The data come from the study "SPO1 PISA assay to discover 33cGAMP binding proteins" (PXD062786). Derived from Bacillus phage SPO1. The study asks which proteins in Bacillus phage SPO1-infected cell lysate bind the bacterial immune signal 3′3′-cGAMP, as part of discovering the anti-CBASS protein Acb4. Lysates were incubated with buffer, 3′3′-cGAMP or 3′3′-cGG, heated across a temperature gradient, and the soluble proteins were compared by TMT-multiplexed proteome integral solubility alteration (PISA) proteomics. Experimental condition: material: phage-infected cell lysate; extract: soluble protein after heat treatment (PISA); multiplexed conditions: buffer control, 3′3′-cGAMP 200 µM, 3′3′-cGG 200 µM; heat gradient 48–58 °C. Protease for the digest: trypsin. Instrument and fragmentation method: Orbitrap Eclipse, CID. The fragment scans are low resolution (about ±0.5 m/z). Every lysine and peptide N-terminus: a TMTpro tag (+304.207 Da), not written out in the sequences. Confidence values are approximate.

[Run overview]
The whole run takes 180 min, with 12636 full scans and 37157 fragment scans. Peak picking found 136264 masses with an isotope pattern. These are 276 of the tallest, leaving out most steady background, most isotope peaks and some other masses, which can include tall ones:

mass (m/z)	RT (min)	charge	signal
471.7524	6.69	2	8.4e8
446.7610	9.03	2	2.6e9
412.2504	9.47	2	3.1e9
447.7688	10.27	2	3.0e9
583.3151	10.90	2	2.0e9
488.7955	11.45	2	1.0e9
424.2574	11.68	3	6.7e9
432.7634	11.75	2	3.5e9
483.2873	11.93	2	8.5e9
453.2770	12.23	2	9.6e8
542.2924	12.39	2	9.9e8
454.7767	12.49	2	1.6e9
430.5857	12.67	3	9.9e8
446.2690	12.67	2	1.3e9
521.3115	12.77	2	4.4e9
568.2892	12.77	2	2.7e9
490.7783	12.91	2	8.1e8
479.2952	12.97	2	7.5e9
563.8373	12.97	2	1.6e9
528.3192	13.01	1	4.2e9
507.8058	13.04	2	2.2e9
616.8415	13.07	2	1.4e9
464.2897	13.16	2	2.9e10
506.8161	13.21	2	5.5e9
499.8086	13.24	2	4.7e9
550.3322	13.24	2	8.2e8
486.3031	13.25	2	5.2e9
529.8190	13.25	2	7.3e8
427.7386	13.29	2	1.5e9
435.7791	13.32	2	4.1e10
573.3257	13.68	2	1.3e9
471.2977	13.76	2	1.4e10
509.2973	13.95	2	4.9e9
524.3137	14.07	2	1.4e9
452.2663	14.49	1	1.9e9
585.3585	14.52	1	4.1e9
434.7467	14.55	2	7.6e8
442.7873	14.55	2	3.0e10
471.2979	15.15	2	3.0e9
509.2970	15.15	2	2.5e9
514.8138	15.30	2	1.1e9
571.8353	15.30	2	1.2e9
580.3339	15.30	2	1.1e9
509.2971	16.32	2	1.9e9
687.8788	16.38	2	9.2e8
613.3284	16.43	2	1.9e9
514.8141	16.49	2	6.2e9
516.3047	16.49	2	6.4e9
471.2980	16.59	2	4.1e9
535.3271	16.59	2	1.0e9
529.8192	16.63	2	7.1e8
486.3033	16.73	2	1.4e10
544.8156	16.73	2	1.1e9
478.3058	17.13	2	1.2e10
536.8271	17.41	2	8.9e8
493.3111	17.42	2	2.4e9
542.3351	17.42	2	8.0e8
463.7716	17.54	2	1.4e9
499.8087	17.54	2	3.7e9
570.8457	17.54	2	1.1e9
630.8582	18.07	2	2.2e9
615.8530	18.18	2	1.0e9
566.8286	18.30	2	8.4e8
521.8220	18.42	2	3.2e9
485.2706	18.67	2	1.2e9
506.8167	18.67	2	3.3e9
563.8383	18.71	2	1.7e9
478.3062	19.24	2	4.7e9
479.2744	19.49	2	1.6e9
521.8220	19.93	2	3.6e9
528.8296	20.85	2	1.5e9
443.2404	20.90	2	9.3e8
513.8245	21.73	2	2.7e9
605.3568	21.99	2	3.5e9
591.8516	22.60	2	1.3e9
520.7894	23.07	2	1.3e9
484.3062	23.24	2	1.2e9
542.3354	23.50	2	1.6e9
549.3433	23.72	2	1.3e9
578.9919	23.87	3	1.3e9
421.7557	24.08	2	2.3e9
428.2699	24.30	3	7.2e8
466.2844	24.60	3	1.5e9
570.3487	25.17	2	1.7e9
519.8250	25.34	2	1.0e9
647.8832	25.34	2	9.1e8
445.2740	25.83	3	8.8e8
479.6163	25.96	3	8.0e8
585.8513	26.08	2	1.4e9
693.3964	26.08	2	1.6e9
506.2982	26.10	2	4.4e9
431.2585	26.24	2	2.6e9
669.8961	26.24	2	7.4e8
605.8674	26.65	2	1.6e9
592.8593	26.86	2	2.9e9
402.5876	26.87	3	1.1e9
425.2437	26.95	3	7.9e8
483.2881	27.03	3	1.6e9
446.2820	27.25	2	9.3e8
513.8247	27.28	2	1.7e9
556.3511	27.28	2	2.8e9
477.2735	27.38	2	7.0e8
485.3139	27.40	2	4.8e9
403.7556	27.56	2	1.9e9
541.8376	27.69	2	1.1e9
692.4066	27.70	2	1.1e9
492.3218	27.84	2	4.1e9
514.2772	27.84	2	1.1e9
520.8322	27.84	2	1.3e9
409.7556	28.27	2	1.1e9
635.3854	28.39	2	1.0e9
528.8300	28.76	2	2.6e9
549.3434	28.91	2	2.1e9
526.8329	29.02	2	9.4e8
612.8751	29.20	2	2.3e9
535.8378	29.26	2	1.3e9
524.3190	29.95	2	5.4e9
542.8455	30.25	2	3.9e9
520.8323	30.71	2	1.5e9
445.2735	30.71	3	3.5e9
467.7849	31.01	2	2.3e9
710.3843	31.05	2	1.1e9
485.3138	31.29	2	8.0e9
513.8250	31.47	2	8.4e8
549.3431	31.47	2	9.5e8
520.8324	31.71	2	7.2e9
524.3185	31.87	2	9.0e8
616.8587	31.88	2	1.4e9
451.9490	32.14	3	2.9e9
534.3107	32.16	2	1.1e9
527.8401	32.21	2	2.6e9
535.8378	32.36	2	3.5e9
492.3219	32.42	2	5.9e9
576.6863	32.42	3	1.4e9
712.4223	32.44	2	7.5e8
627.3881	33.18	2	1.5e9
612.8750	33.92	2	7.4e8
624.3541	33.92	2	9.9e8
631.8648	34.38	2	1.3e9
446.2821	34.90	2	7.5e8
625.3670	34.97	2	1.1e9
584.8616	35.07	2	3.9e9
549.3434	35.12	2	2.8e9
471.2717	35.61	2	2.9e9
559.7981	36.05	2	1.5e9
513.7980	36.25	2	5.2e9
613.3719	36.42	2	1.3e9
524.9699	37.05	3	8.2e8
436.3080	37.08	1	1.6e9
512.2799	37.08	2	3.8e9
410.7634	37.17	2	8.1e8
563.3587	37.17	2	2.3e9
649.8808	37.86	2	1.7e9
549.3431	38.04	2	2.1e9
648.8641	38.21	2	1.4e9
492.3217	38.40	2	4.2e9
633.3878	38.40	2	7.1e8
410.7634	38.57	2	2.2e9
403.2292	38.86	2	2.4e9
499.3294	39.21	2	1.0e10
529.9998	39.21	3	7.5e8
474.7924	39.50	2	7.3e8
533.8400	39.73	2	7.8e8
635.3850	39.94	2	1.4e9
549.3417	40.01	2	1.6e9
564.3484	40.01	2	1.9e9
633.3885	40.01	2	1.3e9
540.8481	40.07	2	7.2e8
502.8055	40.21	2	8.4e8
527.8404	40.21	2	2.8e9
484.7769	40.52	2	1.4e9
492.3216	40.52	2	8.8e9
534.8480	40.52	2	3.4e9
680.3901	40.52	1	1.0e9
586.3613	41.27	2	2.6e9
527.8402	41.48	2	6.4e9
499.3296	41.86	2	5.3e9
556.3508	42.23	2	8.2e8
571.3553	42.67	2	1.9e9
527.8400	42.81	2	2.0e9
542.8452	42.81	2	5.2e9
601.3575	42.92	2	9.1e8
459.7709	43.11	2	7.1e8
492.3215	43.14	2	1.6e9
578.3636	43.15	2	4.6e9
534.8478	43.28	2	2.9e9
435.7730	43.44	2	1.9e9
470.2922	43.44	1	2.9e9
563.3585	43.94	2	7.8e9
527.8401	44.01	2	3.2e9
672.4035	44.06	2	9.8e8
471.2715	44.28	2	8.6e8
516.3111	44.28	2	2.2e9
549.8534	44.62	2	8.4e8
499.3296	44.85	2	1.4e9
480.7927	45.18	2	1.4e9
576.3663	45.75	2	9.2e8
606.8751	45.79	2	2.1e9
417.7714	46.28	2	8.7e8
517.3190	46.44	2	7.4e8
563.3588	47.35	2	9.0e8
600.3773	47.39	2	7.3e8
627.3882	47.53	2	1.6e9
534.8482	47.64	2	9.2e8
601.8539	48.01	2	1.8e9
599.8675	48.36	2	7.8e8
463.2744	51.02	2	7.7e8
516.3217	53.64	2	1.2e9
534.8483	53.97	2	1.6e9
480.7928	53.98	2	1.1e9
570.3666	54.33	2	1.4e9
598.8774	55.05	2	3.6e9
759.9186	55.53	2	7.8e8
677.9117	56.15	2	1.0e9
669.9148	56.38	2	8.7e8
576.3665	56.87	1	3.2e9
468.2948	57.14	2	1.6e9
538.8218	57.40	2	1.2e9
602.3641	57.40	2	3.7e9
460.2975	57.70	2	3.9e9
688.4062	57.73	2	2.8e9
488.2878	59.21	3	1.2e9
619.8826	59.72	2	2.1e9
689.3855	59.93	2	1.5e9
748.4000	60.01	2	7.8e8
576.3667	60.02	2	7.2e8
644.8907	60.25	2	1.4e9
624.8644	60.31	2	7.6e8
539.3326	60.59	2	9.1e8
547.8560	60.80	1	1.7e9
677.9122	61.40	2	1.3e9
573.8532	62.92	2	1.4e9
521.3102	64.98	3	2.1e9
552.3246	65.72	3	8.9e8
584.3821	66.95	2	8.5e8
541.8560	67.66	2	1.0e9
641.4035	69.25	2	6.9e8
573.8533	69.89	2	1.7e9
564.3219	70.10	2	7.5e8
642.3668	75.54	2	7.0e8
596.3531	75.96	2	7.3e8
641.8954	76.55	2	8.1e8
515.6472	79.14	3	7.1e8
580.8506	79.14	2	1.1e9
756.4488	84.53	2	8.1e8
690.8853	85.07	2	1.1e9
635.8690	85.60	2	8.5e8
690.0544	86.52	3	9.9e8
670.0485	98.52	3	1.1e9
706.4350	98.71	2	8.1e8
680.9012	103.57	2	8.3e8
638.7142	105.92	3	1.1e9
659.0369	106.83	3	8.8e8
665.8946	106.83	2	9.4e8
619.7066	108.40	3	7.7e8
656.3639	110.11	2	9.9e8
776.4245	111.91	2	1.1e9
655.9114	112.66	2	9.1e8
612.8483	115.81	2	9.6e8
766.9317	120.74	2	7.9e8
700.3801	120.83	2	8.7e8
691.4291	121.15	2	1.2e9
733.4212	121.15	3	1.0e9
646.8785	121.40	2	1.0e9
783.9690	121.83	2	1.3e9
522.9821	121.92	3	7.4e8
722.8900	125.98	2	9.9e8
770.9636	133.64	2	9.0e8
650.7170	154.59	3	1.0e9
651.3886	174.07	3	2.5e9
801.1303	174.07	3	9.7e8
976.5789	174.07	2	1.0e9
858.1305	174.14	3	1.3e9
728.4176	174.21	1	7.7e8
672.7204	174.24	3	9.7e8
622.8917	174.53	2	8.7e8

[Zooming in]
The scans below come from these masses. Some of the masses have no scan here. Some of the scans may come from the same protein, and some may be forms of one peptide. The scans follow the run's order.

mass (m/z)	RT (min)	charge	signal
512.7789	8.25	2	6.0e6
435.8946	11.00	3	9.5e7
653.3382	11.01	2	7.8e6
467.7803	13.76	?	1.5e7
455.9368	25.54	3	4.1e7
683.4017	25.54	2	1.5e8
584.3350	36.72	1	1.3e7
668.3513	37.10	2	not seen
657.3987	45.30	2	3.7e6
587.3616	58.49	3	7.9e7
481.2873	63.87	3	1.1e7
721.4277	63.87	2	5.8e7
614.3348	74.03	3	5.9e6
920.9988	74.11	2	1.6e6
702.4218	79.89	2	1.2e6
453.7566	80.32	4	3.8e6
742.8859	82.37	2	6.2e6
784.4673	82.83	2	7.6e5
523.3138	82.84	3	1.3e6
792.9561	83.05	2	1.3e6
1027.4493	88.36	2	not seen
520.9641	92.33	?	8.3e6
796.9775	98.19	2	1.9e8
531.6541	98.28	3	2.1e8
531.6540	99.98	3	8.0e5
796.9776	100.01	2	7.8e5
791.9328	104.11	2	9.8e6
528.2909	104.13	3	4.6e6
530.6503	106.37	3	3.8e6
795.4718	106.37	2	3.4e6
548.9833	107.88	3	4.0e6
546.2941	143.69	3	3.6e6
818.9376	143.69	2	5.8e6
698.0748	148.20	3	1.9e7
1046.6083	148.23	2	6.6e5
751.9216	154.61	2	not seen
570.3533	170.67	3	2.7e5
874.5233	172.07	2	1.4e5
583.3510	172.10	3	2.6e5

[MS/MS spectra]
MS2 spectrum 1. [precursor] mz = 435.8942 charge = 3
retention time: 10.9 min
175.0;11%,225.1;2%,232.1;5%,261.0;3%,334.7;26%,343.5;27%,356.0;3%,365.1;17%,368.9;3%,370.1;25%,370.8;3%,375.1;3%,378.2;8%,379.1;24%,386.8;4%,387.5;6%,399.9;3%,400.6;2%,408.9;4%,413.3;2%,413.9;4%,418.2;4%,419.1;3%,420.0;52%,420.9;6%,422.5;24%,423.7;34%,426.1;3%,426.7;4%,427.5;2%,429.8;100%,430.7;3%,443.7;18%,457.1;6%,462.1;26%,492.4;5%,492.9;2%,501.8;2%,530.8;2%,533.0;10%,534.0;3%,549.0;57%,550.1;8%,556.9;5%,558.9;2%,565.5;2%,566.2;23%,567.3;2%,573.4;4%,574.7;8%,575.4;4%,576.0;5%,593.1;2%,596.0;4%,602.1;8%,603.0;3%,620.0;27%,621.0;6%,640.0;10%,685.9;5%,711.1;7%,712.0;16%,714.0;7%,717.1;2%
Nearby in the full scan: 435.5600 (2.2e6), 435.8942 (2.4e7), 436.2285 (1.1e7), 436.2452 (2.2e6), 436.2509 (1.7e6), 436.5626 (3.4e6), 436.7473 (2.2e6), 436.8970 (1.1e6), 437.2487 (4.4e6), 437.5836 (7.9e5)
Candidate: DISHSSAER (0.99)
Explained peaks: y1 = 175.0, y6-H2O++ = 334.7, y6++ = 343.5, b4-H2O++ = 370.1, y3 = 375.1, y7-H2O++ = 378.2, b4++ = 379.1, b1 = 420.0, b1 M+1 = 420.9, b5++ = 422.5, p-H2O+++ = 429.8, y8++ = 443.7, y4 = 462.1, b2 = 533.0, b2 M+1 = 534.0, y5 = 549.0, y5 M+1 = 550.1, b8++ = 566.2, b3 = 620.0, b3 M+1 = 621.0

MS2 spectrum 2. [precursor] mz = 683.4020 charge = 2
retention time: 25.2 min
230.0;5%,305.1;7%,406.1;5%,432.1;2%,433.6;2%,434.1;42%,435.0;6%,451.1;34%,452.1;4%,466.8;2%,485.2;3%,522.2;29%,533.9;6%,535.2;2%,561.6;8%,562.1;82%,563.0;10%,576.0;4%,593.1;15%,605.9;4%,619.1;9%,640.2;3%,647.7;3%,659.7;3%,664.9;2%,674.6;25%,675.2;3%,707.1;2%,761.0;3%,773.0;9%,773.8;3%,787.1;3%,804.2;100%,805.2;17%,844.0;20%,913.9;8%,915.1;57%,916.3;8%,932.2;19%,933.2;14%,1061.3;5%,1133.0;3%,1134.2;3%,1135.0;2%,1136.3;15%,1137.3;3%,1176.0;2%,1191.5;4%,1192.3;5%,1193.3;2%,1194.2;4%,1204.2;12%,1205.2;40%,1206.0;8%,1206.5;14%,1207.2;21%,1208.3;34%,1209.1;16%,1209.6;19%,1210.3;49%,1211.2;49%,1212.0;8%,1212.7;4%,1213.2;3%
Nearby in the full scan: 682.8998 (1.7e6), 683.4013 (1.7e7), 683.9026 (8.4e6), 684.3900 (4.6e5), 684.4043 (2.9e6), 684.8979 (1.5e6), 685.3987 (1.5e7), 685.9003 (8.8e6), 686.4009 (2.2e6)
Candidate: EQPNAAK (0.99)
Explained peaks: a1 = 406.1, b1 = 434.1, b1 M+1 = 435.0, y1 = 451.1, y1 M+1 = 452.1, y2 = 522.2, a2 = 533.9, b2 = 562.1, b2 M+1 = 563.0, y3-NH3 = 576.0, y3 = 593.1, y4 = 707.1, b4 = 773.0, y5-NH3 = 787.1, y5 = 804.2, y5 M+1 = 805.2, b5 = 844.0, b6 = 915.1, y6 = 932.2, y6 M+1 = 933.2

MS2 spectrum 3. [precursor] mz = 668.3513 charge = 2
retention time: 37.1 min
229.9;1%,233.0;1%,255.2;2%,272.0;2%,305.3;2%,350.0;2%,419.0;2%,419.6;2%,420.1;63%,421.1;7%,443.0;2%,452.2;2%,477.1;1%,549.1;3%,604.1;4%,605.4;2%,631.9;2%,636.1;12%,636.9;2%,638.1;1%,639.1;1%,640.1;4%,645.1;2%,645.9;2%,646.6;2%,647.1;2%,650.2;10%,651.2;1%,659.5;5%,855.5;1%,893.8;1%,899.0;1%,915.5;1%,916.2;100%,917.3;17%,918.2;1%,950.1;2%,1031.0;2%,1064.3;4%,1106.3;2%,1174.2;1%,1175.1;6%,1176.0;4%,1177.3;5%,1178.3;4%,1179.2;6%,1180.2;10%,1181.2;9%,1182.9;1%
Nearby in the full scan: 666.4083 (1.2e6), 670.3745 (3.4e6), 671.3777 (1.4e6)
Candidate: DPQTFGNPR (0.90)
Explained peaks: b1 = 420.1, b1 M+1 = 421.1, y8 = 916.2, y8 M+1 = 917.3, b7 = 1064.3

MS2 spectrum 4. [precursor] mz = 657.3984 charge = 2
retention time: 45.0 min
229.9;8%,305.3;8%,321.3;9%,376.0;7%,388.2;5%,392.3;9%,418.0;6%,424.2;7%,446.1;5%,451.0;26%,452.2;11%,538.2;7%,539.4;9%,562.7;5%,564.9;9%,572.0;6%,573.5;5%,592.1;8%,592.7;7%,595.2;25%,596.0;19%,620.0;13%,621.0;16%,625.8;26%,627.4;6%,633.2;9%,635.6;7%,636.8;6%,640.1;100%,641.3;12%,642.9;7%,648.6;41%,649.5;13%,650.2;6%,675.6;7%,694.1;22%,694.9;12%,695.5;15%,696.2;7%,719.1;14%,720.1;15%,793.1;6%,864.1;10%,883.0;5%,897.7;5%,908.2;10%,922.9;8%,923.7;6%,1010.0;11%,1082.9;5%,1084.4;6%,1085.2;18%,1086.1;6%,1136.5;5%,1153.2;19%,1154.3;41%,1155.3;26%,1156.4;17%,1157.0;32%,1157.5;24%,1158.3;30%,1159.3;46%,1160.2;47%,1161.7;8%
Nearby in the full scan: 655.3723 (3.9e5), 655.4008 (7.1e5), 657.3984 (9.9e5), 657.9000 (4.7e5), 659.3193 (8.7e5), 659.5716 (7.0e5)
Candidate: SEVVGSK (0.90)
Explained peaks: y1 = 451.0, y2 = 538.2, a3 = 592.1, y3 = 595.2, b3 = 620.0, y4 = 694.1, b4 = 719.1, y5 = 793.1

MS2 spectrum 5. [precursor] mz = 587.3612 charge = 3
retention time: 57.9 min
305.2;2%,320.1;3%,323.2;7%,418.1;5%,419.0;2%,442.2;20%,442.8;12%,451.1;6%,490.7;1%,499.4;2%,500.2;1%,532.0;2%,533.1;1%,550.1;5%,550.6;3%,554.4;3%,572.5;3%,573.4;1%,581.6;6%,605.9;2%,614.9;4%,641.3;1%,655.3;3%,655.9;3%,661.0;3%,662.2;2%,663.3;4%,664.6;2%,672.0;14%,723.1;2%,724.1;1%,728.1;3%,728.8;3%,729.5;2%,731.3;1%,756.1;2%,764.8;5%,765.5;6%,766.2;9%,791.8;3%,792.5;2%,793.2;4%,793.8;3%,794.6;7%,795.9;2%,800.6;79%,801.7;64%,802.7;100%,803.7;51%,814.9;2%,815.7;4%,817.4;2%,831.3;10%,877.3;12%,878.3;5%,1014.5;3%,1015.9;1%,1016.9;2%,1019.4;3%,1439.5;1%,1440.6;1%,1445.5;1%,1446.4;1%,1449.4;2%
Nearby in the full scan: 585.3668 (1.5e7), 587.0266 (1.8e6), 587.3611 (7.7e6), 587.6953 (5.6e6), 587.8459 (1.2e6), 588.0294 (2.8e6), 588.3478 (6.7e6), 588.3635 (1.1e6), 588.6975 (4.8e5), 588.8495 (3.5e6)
Candidate: LNETDKK (0.90)
Explained peaks: b1 = 418.1, y2++ or y6-H2O+++ = 442.2, y1 = 451.1, y4++ = 550.1, y5++ = 614.9, b6++ = 655.3, y6++ = 672.0, b5 = 877.3, b5 M+1 = 878.3

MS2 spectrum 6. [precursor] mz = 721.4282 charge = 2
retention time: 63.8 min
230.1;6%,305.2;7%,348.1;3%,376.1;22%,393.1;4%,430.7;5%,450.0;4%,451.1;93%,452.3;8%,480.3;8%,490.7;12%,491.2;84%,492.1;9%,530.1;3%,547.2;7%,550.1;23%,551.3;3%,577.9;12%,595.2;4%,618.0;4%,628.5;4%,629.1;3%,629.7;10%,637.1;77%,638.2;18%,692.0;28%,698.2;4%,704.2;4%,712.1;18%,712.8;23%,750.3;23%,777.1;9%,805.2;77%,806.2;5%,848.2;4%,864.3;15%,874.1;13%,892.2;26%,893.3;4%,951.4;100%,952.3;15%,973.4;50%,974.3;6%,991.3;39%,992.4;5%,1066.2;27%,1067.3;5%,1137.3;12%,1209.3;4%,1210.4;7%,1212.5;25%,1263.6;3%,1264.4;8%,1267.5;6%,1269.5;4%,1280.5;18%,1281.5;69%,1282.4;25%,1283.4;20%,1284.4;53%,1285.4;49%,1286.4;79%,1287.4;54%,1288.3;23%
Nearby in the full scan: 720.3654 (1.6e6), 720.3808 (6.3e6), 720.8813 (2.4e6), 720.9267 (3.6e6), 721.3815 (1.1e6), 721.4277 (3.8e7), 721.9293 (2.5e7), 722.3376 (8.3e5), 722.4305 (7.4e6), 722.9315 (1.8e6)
Candidate: ADSNISVK (0.99)
Explained peaks: a1 = 348.1, b1 = 376.1, y1 = 451.1, y1 M+1 = 452.3, b2 = 491.2, b2 M+1 = 492.1, y2 or a3 = 550.1, b3 = 577.9, y3 = 637.1, y3 M+1 = 638.2, b4 = 692.0, p-H2O++ = 712.1, y4 = 750.3, a5 = 777.1, b5 = 805.2, b5 M+1 = 806.2, y5 = 864.3, b6-H2O = 874.1, b6 = 892.2, b6 M+1 = 893.3, y6 = 951.4, y6 M+1 = 952.3, b7-H2O = 973.4, b7 = 991.3, b7 M+1 = 992.4, y7 = 1066.2, y7 M+1 = 1067.3

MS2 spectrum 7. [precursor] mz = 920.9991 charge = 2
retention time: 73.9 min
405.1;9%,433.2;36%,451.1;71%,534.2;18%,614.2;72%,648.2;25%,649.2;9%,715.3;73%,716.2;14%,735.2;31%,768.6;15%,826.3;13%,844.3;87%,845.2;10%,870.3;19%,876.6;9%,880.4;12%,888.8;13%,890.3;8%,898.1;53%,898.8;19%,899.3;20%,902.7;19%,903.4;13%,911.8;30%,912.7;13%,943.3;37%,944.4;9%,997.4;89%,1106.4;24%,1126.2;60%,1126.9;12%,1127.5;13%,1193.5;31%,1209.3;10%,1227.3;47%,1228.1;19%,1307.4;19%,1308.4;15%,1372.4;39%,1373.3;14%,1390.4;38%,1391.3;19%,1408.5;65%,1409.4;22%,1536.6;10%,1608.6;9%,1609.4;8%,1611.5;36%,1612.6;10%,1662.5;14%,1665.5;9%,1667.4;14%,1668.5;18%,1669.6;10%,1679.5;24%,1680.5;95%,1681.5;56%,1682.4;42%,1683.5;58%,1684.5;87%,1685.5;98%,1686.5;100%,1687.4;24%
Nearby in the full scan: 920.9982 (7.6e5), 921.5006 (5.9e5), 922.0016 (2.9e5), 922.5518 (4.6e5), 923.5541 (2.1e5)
Candidate: QTNSYVETYK (0.99)
Explained peaks: a1 = 405.1, b1 = 433.2, y1 = 451.1, b2 = 534.2, y2 = 614.2, b3 = 648.2, b3 M+1 = 649.2, y3 = 715.3, y3 M+1 = 716.2, b4 = 735.2, y4-H2O = 826.3, y4 = 844.3, y4 M+1 = 845.2, a5 = 870.3, b5-H2O = 880.4, b5 = 898.1, p-H2O++ = 911.8, y5 = 943.3, y5 M+1 = 944.4, b6 = 997.4, y6 = 1106.4, b7 = 1126.2, y7 = 1193.5, b8-H2O = 1209.3, b8 = 1227.3, b8 M+1 = 1228.1, y8 = 1307.4, y8 M+1 = 1308.4, b9-H2O = 1372.4, b9-H2O M+1 = 1373.3, b9 = 1390.4, b9 M+1 = 1391.3, y9 = 1408.5, y9 M+1 = 1409.4

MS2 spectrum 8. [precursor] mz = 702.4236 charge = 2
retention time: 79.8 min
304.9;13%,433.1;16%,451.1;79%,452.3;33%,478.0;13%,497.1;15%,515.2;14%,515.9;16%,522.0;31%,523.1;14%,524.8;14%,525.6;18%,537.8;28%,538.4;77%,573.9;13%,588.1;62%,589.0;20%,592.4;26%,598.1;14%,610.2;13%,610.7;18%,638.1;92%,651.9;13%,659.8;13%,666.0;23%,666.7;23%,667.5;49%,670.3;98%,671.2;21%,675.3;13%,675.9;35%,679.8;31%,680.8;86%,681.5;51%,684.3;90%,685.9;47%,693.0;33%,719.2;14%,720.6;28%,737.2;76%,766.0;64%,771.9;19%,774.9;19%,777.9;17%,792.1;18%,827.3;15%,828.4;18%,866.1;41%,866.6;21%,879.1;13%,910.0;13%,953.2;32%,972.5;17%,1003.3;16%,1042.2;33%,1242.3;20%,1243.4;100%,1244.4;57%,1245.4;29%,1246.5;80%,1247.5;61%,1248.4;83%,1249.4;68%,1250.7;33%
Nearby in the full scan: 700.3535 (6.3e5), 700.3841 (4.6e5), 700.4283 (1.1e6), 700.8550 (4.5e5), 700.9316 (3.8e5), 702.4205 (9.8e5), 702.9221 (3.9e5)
Candidate: GYIVESK (0.99)
Explained peaks: y1-H2O = 433.1, y1 = 451.1, a2 = 497.1, y6++ = 522.0, a3 = 610.2, b3 = 638.1, p-H2O++ = 693.0, b4-H2O = 719.2, b4 = 737.2, y4 = 766.0, b5 = 866.1, y5 = 879.1, b6 = 953.2, y6 = 1042.2

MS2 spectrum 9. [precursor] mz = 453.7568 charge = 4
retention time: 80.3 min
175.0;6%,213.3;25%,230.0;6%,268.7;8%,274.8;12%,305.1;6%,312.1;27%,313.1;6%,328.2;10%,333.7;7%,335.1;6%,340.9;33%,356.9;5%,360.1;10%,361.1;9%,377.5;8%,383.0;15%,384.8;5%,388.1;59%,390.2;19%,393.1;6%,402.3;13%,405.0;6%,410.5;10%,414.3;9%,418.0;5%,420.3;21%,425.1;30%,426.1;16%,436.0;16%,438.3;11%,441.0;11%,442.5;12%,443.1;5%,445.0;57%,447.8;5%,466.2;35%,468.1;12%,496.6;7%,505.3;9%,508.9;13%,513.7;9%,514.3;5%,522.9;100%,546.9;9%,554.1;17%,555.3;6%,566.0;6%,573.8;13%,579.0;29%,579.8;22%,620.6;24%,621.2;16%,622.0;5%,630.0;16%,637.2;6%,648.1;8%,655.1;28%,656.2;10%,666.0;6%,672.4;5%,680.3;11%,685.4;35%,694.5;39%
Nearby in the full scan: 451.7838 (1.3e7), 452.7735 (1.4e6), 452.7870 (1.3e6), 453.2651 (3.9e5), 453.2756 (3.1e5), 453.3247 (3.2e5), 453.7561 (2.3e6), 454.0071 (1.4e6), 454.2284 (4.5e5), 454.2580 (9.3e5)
Candidate: YPTHQIITELHR (0.99)
Explained peaks: y1 = 175.0, y2 = 312.1, y5++ = 328.2, y6++ = 384.8, b4++ = 402.3, y3 = 425.1, b5++ = 466.2, b1 = 468.1, y8++ = 505.3, b6++ = 522.9, y4 = 554.1, y4 M+1 = 555.3, y9++ = 573.8, b8++ = 630.0, y5-H2O = 637.2, y5 = 655.1, y5 M+1 = 656.2, b9-H2O++ = 685.4, b9++ = 694.5

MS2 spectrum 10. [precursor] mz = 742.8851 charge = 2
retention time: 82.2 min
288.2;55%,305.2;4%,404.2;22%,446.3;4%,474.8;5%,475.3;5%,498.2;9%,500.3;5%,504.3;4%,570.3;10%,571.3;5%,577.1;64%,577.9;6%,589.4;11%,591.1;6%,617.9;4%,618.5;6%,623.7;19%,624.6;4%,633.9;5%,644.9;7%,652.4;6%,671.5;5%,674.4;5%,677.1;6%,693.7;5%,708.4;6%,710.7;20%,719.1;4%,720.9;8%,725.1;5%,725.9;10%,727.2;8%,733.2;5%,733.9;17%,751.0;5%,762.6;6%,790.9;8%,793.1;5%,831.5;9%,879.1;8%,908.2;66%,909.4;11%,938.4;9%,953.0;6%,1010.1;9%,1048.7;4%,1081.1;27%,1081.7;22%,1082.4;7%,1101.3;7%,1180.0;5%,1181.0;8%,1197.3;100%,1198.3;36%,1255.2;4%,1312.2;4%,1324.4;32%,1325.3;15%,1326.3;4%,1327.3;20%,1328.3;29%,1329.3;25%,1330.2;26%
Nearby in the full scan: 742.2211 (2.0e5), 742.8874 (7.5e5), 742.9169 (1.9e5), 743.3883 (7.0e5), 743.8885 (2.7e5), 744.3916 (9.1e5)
Candidate: VANFGDSSDLR (0.99)
Explained peaks: y2 = 288.2, b1 = 404.2, b2 = 475.3, y5 = 577.1, b3 = 589.4, a4 = 708.4, p-H2O++ = 733.9, b5 = 793.1, b6 = 908.2, y9 = 1010.1, y10 = 1081.1, b8 = 1082.4, b9 = 1197.3, b9 M+1 = 1198.3

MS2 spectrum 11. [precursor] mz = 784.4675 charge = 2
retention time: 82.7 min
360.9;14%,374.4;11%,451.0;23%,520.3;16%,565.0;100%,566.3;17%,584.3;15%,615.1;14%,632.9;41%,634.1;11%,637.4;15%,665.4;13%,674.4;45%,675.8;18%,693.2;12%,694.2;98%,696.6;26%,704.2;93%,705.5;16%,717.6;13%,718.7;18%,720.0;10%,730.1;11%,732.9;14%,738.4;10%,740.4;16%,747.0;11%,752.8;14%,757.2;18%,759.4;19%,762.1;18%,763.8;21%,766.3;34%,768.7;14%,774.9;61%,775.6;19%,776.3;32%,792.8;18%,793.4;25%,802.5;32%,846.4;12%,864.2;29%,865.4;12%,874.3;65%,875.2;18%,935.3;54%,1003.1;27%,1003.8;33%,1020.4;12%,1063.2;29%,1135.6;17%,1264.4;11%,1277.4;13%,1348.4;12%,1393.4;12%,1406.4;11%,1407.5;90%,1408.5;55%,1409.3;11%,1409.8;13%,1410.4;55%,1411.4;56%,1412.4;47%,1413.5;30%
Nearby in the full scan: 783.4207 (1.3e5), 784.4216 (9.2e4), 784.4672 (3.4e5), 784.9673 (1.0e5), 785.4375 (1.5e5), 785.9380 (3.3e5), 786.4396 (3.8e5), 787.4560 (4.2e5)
Candidate: GASIAAVEGGK (0.99)
Explained peaks: y1 = 451.0, b3 = 520.3, y3 = 565.0, b4-H2O = 615.1, y4 = 694.2, b5 = 704.2, b6-H2O = 757.2, y5 = 793.4, y6-H2O or a7 = 846.4, y6 = 864.2, y6 M+1 = 865.4, b7 = 874.3, b7 M+1 = 875.2, y7 = 935.3, b8 = 1003.1, y9 = 1135.6

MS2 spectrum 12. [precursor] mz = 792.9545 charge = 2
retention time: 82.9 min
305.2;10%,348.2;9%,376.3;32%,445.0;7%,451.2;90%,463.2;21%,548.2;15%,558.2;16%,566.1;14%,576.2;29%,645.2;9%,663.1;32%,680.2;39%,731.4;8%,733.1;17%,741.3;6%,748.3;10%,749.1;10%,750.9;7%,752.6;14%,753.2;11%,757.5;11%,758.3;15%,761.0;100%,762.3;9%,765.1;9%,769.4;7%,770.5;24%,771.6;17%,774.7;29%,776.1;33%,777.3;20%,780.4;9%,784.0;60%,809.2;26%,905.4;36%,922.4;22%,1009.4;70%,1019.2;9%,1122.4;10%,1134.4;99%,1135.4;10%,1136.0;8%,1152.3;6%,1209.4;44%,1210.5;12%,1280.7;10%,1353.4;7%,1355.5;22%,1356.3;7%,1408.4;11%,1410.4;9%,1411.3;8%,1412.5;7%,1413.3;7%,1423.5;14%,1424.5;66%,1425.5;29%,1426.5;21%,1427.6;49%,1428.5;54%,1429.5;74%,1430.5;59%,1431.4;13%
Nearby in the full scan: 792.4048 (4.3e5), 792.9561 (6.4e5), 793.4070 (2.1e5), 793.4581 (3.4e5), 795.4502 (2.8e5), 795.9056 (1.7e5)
Candidate: ASISIENDK (0.99)
Explained peaks: a1 = 348.2, b1 = 376.3, b2-H2O = 445.0, y1 = 451.2, b2 = 463.2, a3 or y2-H2O = 548.2, b3-H2O = 558.2, y2 = 566.1, b3 = 576.2, b4-H2O = 645.2, b4 = 663.1, y3 = 680.2, b5-H2O = 758.3, p-H2O++ = 784.0, y4 = 809.2, b6 = 905.4, y5 = 922.4, y6 = 1009.4, y7 = 1122.4, b8 = 1134.4, b8 M+1 = 1135.4, y8 = 1209.4, y8 M+1 = 1210.5

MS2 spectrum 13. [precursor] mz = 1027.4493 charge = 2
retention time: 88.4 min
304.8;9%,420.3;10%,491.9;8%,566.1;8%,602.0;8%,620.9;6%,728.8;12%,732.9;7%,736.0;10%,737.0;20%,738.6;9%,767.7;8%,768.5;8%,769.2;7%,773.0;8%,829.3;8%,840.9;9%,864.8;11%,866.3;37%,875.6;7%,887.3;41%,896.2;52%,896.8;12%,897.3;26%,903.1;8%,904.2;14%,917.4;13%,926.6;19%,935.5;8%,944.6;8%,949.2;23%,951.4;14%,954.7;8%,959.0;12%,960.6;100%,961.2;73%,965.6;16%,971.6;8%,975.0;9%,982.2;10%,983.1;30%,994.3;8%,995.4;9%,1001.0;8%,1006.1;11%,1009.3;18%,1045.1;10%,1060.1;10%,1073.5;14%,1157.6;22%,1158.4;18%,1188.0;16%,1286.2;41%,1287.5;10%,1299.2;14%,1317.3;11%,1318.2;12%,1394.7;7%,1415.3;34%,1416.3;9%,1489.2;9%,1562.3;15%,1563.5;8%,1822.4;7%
Candidate: LM(ox)TAEQYEEM(ox)TQED (0.99)
Explained peaks: y4 = 491.9, y5-H2O = 620.9, b4 = 737.0, b5 = 866.3, y7 = 896.8, b6 = 994.3, y8 = 1060.1, y9 = 1188.0, b8 = 1286.2, y10 = 1317.3, b9 = 1415.3, b9 M+1 = 1416.3, y12 = 1489.2, b10 = 1562.3, b10 M+1 = 1563.5

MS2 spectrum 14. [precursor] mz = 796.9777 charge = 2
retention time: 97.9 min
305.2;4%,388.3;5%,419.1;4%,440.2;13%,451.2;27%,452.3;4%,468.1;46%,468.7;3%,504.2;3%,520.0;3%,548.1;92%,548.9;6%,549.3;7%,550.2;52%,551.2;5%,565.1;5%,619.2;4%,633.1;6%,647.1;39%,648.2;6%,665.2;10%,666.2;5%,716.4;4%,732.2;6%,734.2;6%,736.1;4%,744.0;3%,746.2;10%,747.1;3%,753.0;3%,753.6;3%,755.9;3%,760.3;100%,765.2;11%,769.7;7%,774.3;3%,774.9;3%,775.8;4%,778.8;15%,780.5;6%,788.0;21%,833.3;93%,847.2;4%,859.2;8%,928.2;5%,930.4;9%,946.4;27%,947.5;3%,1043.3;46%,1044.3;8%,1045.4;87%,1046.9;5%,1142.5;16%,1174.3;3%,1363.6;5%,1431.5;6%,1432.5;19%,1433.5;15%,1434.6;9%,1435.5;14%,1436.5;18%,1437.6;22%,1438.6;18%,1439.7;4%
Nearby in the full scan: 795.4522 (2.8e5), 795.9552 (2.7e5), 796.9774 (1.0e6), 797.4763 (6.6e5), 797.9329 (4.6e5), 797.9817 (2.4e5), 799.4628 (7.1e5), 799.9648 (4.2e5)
Candidate: NEVLPADVK (0.99)
Explained peaks: b1 = 419.1, y1 = 451.2, y1 M+1 = 452.3, b2 = 548.1, y2 = 550.2, y2 M+1 = 551.2, a3 = 619.2, b3 = 647.1, y3 = 665.2, y3 M+1 = 666.2, b4 = 760.3, p-H2O++ = 788.0, y5 = 833.3, y6 = 946.4, y6 M+1 = 947.5, b7 = 1043.3, b7 M+1 = 1044.3, y7 = 1045.4, b8 = 1142.5

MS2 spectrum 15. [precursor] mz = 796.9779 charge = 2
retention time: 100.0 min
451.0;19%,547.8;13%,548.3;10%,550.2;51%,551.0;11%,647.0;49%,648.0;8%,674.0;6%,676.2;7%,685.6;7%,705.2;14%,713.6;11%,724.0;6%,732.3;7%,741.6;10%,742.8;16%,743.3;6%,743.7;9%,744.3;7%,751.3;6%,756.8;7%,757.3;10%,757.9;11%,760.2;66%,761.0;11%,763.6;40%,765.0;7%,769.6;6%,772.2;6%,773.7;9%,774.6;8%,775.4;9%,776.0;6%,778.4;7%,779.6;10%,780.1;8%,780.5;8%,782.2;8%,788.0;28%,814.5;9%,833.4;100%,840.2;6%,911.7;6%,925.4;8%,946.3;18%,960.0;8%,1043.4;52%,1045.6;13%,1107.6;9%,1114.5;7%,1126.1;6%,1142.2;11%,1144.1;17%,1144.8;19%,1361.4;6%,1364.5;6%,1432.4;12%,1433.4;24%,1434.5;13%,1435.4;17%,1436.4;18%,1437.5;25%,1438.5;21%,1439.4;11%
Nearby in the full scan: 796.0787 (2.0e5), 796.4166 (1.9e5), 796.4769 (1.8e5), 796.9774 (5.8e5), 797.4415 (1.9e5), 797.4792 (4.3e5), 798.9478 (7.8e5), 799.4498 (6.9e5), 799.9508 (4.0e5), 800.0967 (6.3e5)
The same precursor as scan 14, but 2 min later. The peaks in common include that scan's b3, b4, b7, y1, y2, y5, y6 and y7.
Candidate: NEVLPADVK (0.95)
Explained peaks: y1 = 451.0, b2 = 548.3, y2 = 550.2, y2 M+1 = 551.0, b3 = 647.0, b3 M+1 = 648.0, a4 = 732.3, b4-NH3 = 743.3, b4 = 760.2, b4 M+1 = 761.0, p-H2O++ = 788.0, y5 = 833.4, b5-NH3 = 840.2, y6 = 946.3, b7 = 1043.4, y7 = 1045.6, a8 = 1114.5

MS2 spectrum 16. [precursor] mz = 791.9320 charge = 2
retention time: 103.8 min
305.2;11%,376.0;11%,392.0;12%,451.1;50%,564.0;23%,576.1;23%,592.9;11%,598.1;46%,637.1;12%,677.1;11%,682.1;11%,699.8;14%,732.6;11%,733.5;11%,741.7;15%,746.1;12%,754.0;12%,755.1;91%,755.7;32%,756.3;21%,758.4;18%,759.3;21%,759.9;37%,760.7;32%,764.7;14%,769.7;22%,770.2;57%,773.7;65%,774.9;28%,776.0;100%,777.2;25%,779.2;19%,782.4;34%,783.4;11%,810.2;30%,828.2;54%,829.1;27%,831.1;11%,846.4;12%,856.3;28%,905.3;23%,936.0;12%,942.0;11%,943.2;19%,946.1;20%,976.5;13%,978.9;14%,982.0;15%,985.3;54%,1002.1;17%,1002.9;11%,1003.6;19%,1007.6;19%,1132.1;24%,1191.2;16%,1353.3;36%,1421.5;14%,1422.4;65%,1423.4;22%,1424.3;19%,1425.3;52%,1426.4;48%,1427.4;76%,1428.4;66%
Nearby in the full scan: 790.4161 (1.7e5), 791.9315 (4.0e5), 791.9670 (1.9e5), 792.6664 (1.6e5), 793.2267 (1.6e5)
Candidate: STFDTEFK (0.95)
Explained peaks: b1 = 392.0, y1 = 451.1, y2 = 598.1, b4 = 755.1, y4 = 828.2, y4 M+1 = 829.1, b5 = 856.3, y5 = 943.2, b6 = 985.3, y7 = 1191.2

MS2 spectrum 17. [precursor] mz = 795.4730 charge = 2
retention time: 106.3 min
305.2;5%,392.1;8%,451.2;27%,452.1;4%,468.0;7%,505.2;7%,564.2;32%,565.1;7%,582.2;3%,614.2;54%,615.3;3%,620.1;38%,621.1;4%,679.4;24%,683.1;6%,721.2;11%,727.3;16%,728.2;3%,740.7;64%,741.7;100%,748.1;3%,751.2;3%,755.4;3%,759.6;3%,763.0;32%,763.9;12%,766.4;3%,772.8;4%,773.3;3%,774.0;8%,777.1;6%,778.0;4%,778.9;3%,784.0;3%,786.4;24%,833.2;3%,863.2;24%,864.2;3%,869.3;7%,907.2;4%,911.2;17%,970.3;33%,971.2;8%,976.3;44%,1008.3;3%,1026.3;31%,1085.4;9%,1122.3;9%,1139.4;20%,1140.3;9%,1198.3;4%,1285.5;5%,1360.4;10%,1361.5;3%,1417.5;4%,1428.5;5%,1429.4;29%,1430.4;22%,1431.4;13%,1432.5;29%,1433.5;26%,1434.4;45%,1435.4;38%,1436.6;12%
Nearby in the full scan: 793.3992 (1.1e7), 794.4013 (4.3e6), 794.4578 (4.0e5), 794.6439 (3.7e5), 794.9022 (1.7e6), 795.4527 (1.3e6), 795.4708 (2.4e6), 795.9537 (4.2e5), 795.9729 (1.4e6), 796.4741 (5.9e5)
Candidate: SIDTAAIYK (0.99)
Explained peaks: b1 = 392.1, y1 = 451.2, y1 M+1 = 452.1, b2 = 505.2, y2 = 614.2, y2 M+1 = 615.3, b3 = 620.1, b3 M+1 = 621.1, b4 = 721.2, y3 = 727.3, y3 M+1 = 728.2, p-H2O++ = 786.4, b6 = 863.2, b6 M+1 = 864.2, y5 = 869.3, y6 = 970.3, y6 M+1 = 971.2, b7 = 976.3, y7 = 1085.4, b8 = 1139.4, b8 M+1 = 1140.3, y8 = 1198.3

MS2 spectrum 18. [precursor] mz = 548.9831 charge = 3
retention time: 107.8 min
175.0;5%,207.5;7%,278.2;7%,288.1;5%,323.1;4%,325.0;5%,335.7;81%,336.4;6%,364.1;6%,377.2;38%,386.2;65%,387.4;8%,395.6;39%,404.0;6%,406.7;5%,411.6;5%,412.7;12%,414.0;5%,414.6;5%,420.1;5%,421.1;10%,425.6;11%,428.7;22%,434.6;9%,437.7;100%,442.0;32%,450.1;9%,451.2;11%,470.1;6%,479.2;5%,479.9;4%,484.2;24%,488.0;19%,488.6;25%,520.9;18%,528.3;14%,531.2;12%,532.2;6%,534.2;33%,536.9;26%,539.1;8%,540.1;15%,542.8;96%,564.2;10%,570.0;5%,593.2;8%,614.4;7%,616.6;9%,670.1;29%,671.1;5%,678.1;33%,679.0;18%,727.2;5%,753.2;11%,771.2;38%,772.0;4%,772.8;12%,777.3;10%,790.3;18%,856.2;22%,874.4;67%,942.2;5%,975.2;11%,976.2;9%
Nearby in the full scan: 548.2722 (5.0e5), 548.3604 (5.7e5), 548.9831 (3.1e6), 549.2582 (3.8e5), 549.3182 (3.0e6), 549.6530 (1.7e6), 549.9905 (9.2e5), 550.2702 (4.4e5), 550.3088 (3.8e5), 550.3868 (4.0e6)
Candidate: HLDTPVQYVIR (0.99)
Explained peaks: y1 = 175.0, b2++ = 278.2, y2 = 288.1, b3++ = 335.7, b4++ = 386.2, a1 = 414.0, b5-H2O++ = 425.6, b5++ = 434.6, y7++ = 437.7, b1 = 442.0, y8-H2O++ = 479.2, b6++ = 484.2, y8++ = 488.6, b7-H2O++ = 539.1, p-H2O+++ = 542.8, y10-H2O++ = 593.2, b3 = 670.1, b3 M+1 = 671.1, y5 = 678.1, y5 M+1 = 679.0, b4-H2O = 753.2, b4 = 771.2, b4 M+1 = 772.0, y6 = 777.3, y7 = 874.4

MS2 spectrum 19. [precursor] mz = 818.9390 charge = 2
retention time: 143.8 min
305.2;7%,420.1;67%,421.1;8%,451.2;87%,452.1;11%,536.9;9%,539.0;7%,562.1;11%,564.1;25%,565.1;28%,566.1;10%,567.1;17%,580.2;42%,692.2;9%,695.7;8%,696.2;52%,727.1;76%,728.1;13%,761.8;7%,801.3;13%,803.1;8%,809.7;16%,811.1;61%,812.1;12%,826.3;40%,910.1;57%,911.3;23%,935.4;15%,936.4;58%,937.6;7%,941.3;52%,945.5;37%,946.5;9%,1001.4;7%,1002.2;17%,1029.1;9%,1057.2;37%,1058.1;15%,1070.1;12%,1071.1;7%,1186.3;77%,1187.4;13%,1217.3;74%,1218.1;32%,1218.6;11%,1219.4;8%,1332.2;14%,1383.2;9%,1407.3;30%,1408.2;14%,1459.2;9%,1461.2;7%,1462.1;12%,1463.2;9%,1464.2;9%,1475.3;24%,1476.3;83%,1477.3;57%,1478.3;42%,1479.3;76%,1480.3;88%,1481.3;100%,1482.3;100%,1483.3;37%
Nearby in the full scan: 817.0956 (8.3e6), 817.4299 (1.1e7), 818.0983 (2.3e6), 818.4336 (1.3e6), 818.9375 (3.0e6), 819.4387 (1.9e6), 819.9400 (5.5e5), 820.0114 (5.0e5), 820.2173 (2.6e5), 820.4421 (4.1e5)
Candidate: DFEDVFEK (0.99)
Explained peaks: b1 = 420.1, b1 M+1 = 421.1, y1 = 451.2, y1 M+1 = 452.1, a2 = 539.0, y2-H2O = 562.1, b2 = 567.1, y2 = 580.2, b3 = 696.2, y3 = 727.1, y3 M+1 = 728.1, p-H2O++ = 809.7, b4 = 811.1, b4 M+1 = 812.1, y4 = 826.3, b5 = 910.1, b5 M+1 = 911.3, y5 = 941.3, b6 = 1057.2, b6 M+1 = 1058.1, b7 = 1186.3, b7 M+1 = 1187.4, y7 = 1217.3

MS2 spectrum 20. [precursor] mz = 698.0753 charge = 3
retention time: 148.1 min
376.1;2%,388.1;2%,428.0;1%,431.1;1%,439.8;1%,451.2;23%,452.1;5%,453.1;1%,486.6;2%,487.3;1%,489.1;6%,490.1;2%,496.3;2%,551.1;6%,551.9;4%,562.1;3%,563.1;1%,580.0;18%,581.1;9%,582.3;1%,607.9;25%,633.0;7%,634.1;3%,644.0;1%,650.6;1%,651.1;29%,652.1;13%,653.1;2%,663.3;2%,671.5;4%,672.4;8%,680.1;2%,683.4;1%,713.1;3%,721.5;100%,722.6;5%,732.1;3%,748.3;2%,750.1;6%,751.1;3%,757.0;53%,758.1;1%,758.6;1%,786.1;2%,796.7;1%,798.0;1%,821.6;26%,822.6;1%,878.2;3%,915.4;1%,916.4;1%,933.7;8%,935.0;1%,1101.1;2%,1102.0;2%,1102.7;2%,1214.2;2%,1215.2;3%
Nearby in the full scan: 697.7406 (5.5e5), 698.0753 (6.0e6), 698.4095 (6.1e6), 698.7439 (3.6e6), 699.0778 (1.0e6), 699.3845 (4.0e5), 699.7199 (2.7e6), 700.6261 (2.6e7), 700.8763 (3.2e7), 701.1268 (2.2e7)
Candidate: ALPISEGELQVAEK (0.99)
Explained peaks: b1 = 376.1, y1 = 451.2, y1 M+1 = 452.1, b7++ = 486.6, b2 = 489.1, b2 M+1 = 490.1, b8++ = 551.1, y2-H2O = 562.1, y2-H2O M+1 = 563.1, y2 = 580.0, b9++ = 607.9, y3 = 651.1, y3 M+1 = 652.1, b11++ = 721.5, y4-H2O = 732.1, y4 = 750.1, y4 M+1 = 751.1, b12++ = 757.0, b13++ = 821.6, y5 = 878.2

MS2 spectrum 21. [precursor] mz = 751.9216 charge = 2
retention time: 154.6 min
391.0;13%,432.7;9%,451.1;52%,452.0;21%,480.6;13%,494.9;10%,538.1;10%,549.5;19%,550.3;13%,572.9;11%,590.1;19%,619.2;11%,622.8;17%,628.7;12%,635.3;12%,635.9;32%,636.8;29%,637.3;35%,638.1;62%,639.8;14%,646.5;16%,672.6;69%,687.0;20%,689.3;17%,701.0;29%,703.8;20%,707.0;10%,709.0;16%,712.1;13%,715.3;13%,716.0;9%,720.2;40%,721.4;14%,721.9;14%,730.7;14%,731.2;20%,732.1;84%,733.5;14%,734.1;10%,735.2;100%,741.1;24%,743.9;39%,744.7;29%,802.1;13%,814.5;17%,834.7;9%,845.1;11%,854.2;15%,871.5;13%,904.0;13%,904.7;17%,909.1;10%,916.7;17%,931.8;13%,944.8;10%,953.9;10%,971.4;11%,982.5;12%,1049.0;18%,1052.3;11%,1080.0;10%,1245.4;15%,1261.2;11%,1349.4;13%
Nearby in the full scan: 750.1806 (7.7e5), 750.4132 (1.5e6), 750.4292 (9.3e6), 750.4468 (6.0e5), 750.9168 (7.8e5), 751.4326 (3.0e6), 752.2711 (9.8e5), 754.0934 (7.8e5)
Candidate: no reliable match

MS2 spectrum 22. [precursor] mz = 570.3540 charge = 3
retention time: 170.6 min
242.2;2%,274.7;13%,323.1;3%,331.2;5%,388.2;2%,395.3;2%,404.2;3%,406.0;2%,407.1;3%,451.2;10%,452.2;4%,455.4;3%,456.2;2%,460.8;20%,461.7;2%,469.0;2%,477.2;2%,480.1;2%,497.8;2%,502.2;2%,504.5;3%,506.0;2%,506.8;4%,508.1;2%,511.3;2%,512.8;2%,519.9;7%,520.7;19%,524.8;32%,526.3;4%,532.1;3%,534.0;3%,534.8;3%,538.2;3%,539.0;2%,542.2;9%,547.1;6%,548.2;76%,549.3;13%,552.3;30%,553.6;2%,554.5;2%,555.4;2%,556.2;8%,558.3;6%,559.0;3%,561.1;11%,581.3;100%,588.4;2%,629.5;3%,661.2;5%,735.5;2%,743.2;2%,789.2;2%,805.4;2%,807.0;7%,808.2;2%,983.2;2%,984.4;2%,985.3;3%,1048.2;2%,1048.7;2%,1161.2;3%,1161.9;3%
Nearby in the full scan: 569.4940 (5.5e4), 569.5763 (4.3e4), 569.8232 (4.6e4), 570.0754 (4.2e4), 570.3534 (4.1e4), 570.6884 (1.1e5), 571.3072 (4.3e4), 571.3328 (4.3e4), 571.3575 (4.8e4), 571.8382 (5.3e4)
Candidate: ELPYLQLPK (0.99)
Explained peaks: y2++ = 274.7, y3++ = 331.2, b4++ = 404.2, y1 = 451.2, b5++ = 460.8, b6++ = 524.8, b2 = 547.1, y2 = 548.2, y2 M+1 = 549.3, b7++ = 581.3, y3 = 661.2

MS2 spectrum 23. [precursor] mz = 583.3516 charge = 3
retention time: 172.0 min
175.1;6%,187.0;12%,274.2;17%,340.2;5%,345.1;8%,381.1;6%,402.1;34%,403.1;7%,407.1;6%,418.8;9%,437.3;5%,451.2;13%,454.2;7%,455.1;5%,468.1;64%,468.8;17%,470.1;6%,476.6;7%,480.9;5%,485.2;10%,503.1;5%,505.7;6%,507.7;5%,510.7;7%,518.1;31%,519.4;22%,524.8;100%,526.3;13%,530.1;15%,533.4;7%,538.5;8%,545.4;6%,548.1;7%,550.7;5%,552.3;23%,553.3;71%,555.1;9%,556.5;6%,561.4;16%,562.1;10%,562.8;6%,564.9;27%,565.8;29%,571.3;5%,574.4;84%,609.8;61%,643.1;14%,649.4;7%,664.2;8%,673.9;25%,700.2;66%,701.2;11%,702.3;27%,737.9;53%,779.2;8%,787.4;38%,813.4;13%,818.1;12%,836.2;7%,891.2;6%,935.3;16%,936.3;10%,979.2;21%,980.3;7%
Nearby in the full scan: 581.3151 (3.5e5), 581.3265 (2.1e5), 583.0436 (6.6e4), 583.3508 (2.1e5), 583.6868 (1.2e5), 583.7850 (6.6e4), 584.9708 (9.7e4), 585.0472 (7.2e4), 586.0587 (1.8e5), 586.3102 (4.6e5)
Candidate: M(ox)LTIGVLGLQGAVR (0.99)
Explained peaks: y2 = 274.2, y3 = 345.1, y4 = 402.1, y4 M+1 = 403.1, y8++ = 407.1, b5++ = 418.8, b6++ = 468.1, y10++ = 485.2, b7++ = 524.8, y5 = 530.1, b8++ = 553.3, b9++ = 609.8, y6 = 643.1, b10++ = 673.9, y7 = 700.2, y7 M+1 = 701.2, b11++ = 702.3, b12++ = 737.9, b4 = 779.2, b13++ = 787.4, y8 = 813.4, b5 = 836.2, b6 = 935.3, b6 M+1 = 936.3

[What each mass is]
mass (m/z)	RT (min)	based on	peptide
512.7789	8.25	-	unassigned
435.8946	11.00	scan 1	DISHSSAER
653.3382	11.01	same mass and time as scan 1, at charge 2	DISHSSAER
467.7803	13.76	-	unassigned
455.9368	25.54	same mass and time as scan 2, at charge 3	EQPNAAK
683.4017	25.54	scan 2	EQPNAAK
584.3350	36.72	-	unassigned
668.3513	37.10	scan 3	DPQTFGNPR
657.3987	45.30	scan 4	SEVVGSK
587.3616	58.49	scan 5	LNETDKK
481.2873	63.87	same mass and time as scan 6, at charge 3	ADSNISVK
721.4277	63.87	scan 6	ADSNISVK
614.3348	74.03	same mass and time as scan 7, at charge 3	QTNSYVETYK
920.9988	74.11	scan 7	QTNSYVETYK
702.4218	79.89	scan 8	GYIVESK
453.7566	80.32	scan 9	YPTHQIITELHR
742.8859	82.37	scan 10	VANFGDSSDLR
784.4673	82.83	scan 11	GASIAAVEGGK
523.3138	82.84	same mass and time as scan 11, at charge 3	GASIAAVEGGK
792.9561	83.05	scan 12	ASISIENDK
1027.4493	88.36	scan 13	LM(ox)TAEQYEEM(ox)TQED
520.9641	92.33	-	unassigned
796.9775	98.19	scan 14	NEVLPADVK
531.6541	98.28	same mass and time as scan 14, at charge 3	NEVLPADVK
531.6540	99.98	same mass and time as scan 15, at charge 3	NEVLPADVK
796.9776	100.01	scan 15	NEVLPADVK
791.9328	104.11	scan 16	STFDTEFK
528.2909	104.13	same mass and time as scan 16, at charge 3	STFDTEFK
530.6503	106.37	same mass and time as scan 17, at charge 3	SIDTAAIYK
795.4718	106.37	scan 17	SIDTAAIYK
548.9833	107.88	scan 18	HLDTPVQYVIR
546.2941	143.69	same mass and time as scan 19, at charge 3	DFEDVFEK
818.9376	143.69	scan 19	DFEDVFEK
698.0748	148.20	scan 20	ALPISEGELQVAEK
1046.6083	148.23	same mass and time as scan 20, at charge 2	ALPISEGELQVAEK
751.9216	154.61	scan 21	unassigned
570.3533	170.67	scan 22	ELPYLQLPK
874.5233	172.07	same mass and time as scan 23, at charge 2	M(ox)LTIGVLGLQGAVR
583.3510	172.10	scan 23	M(ox)LTIGVLGLQGAVR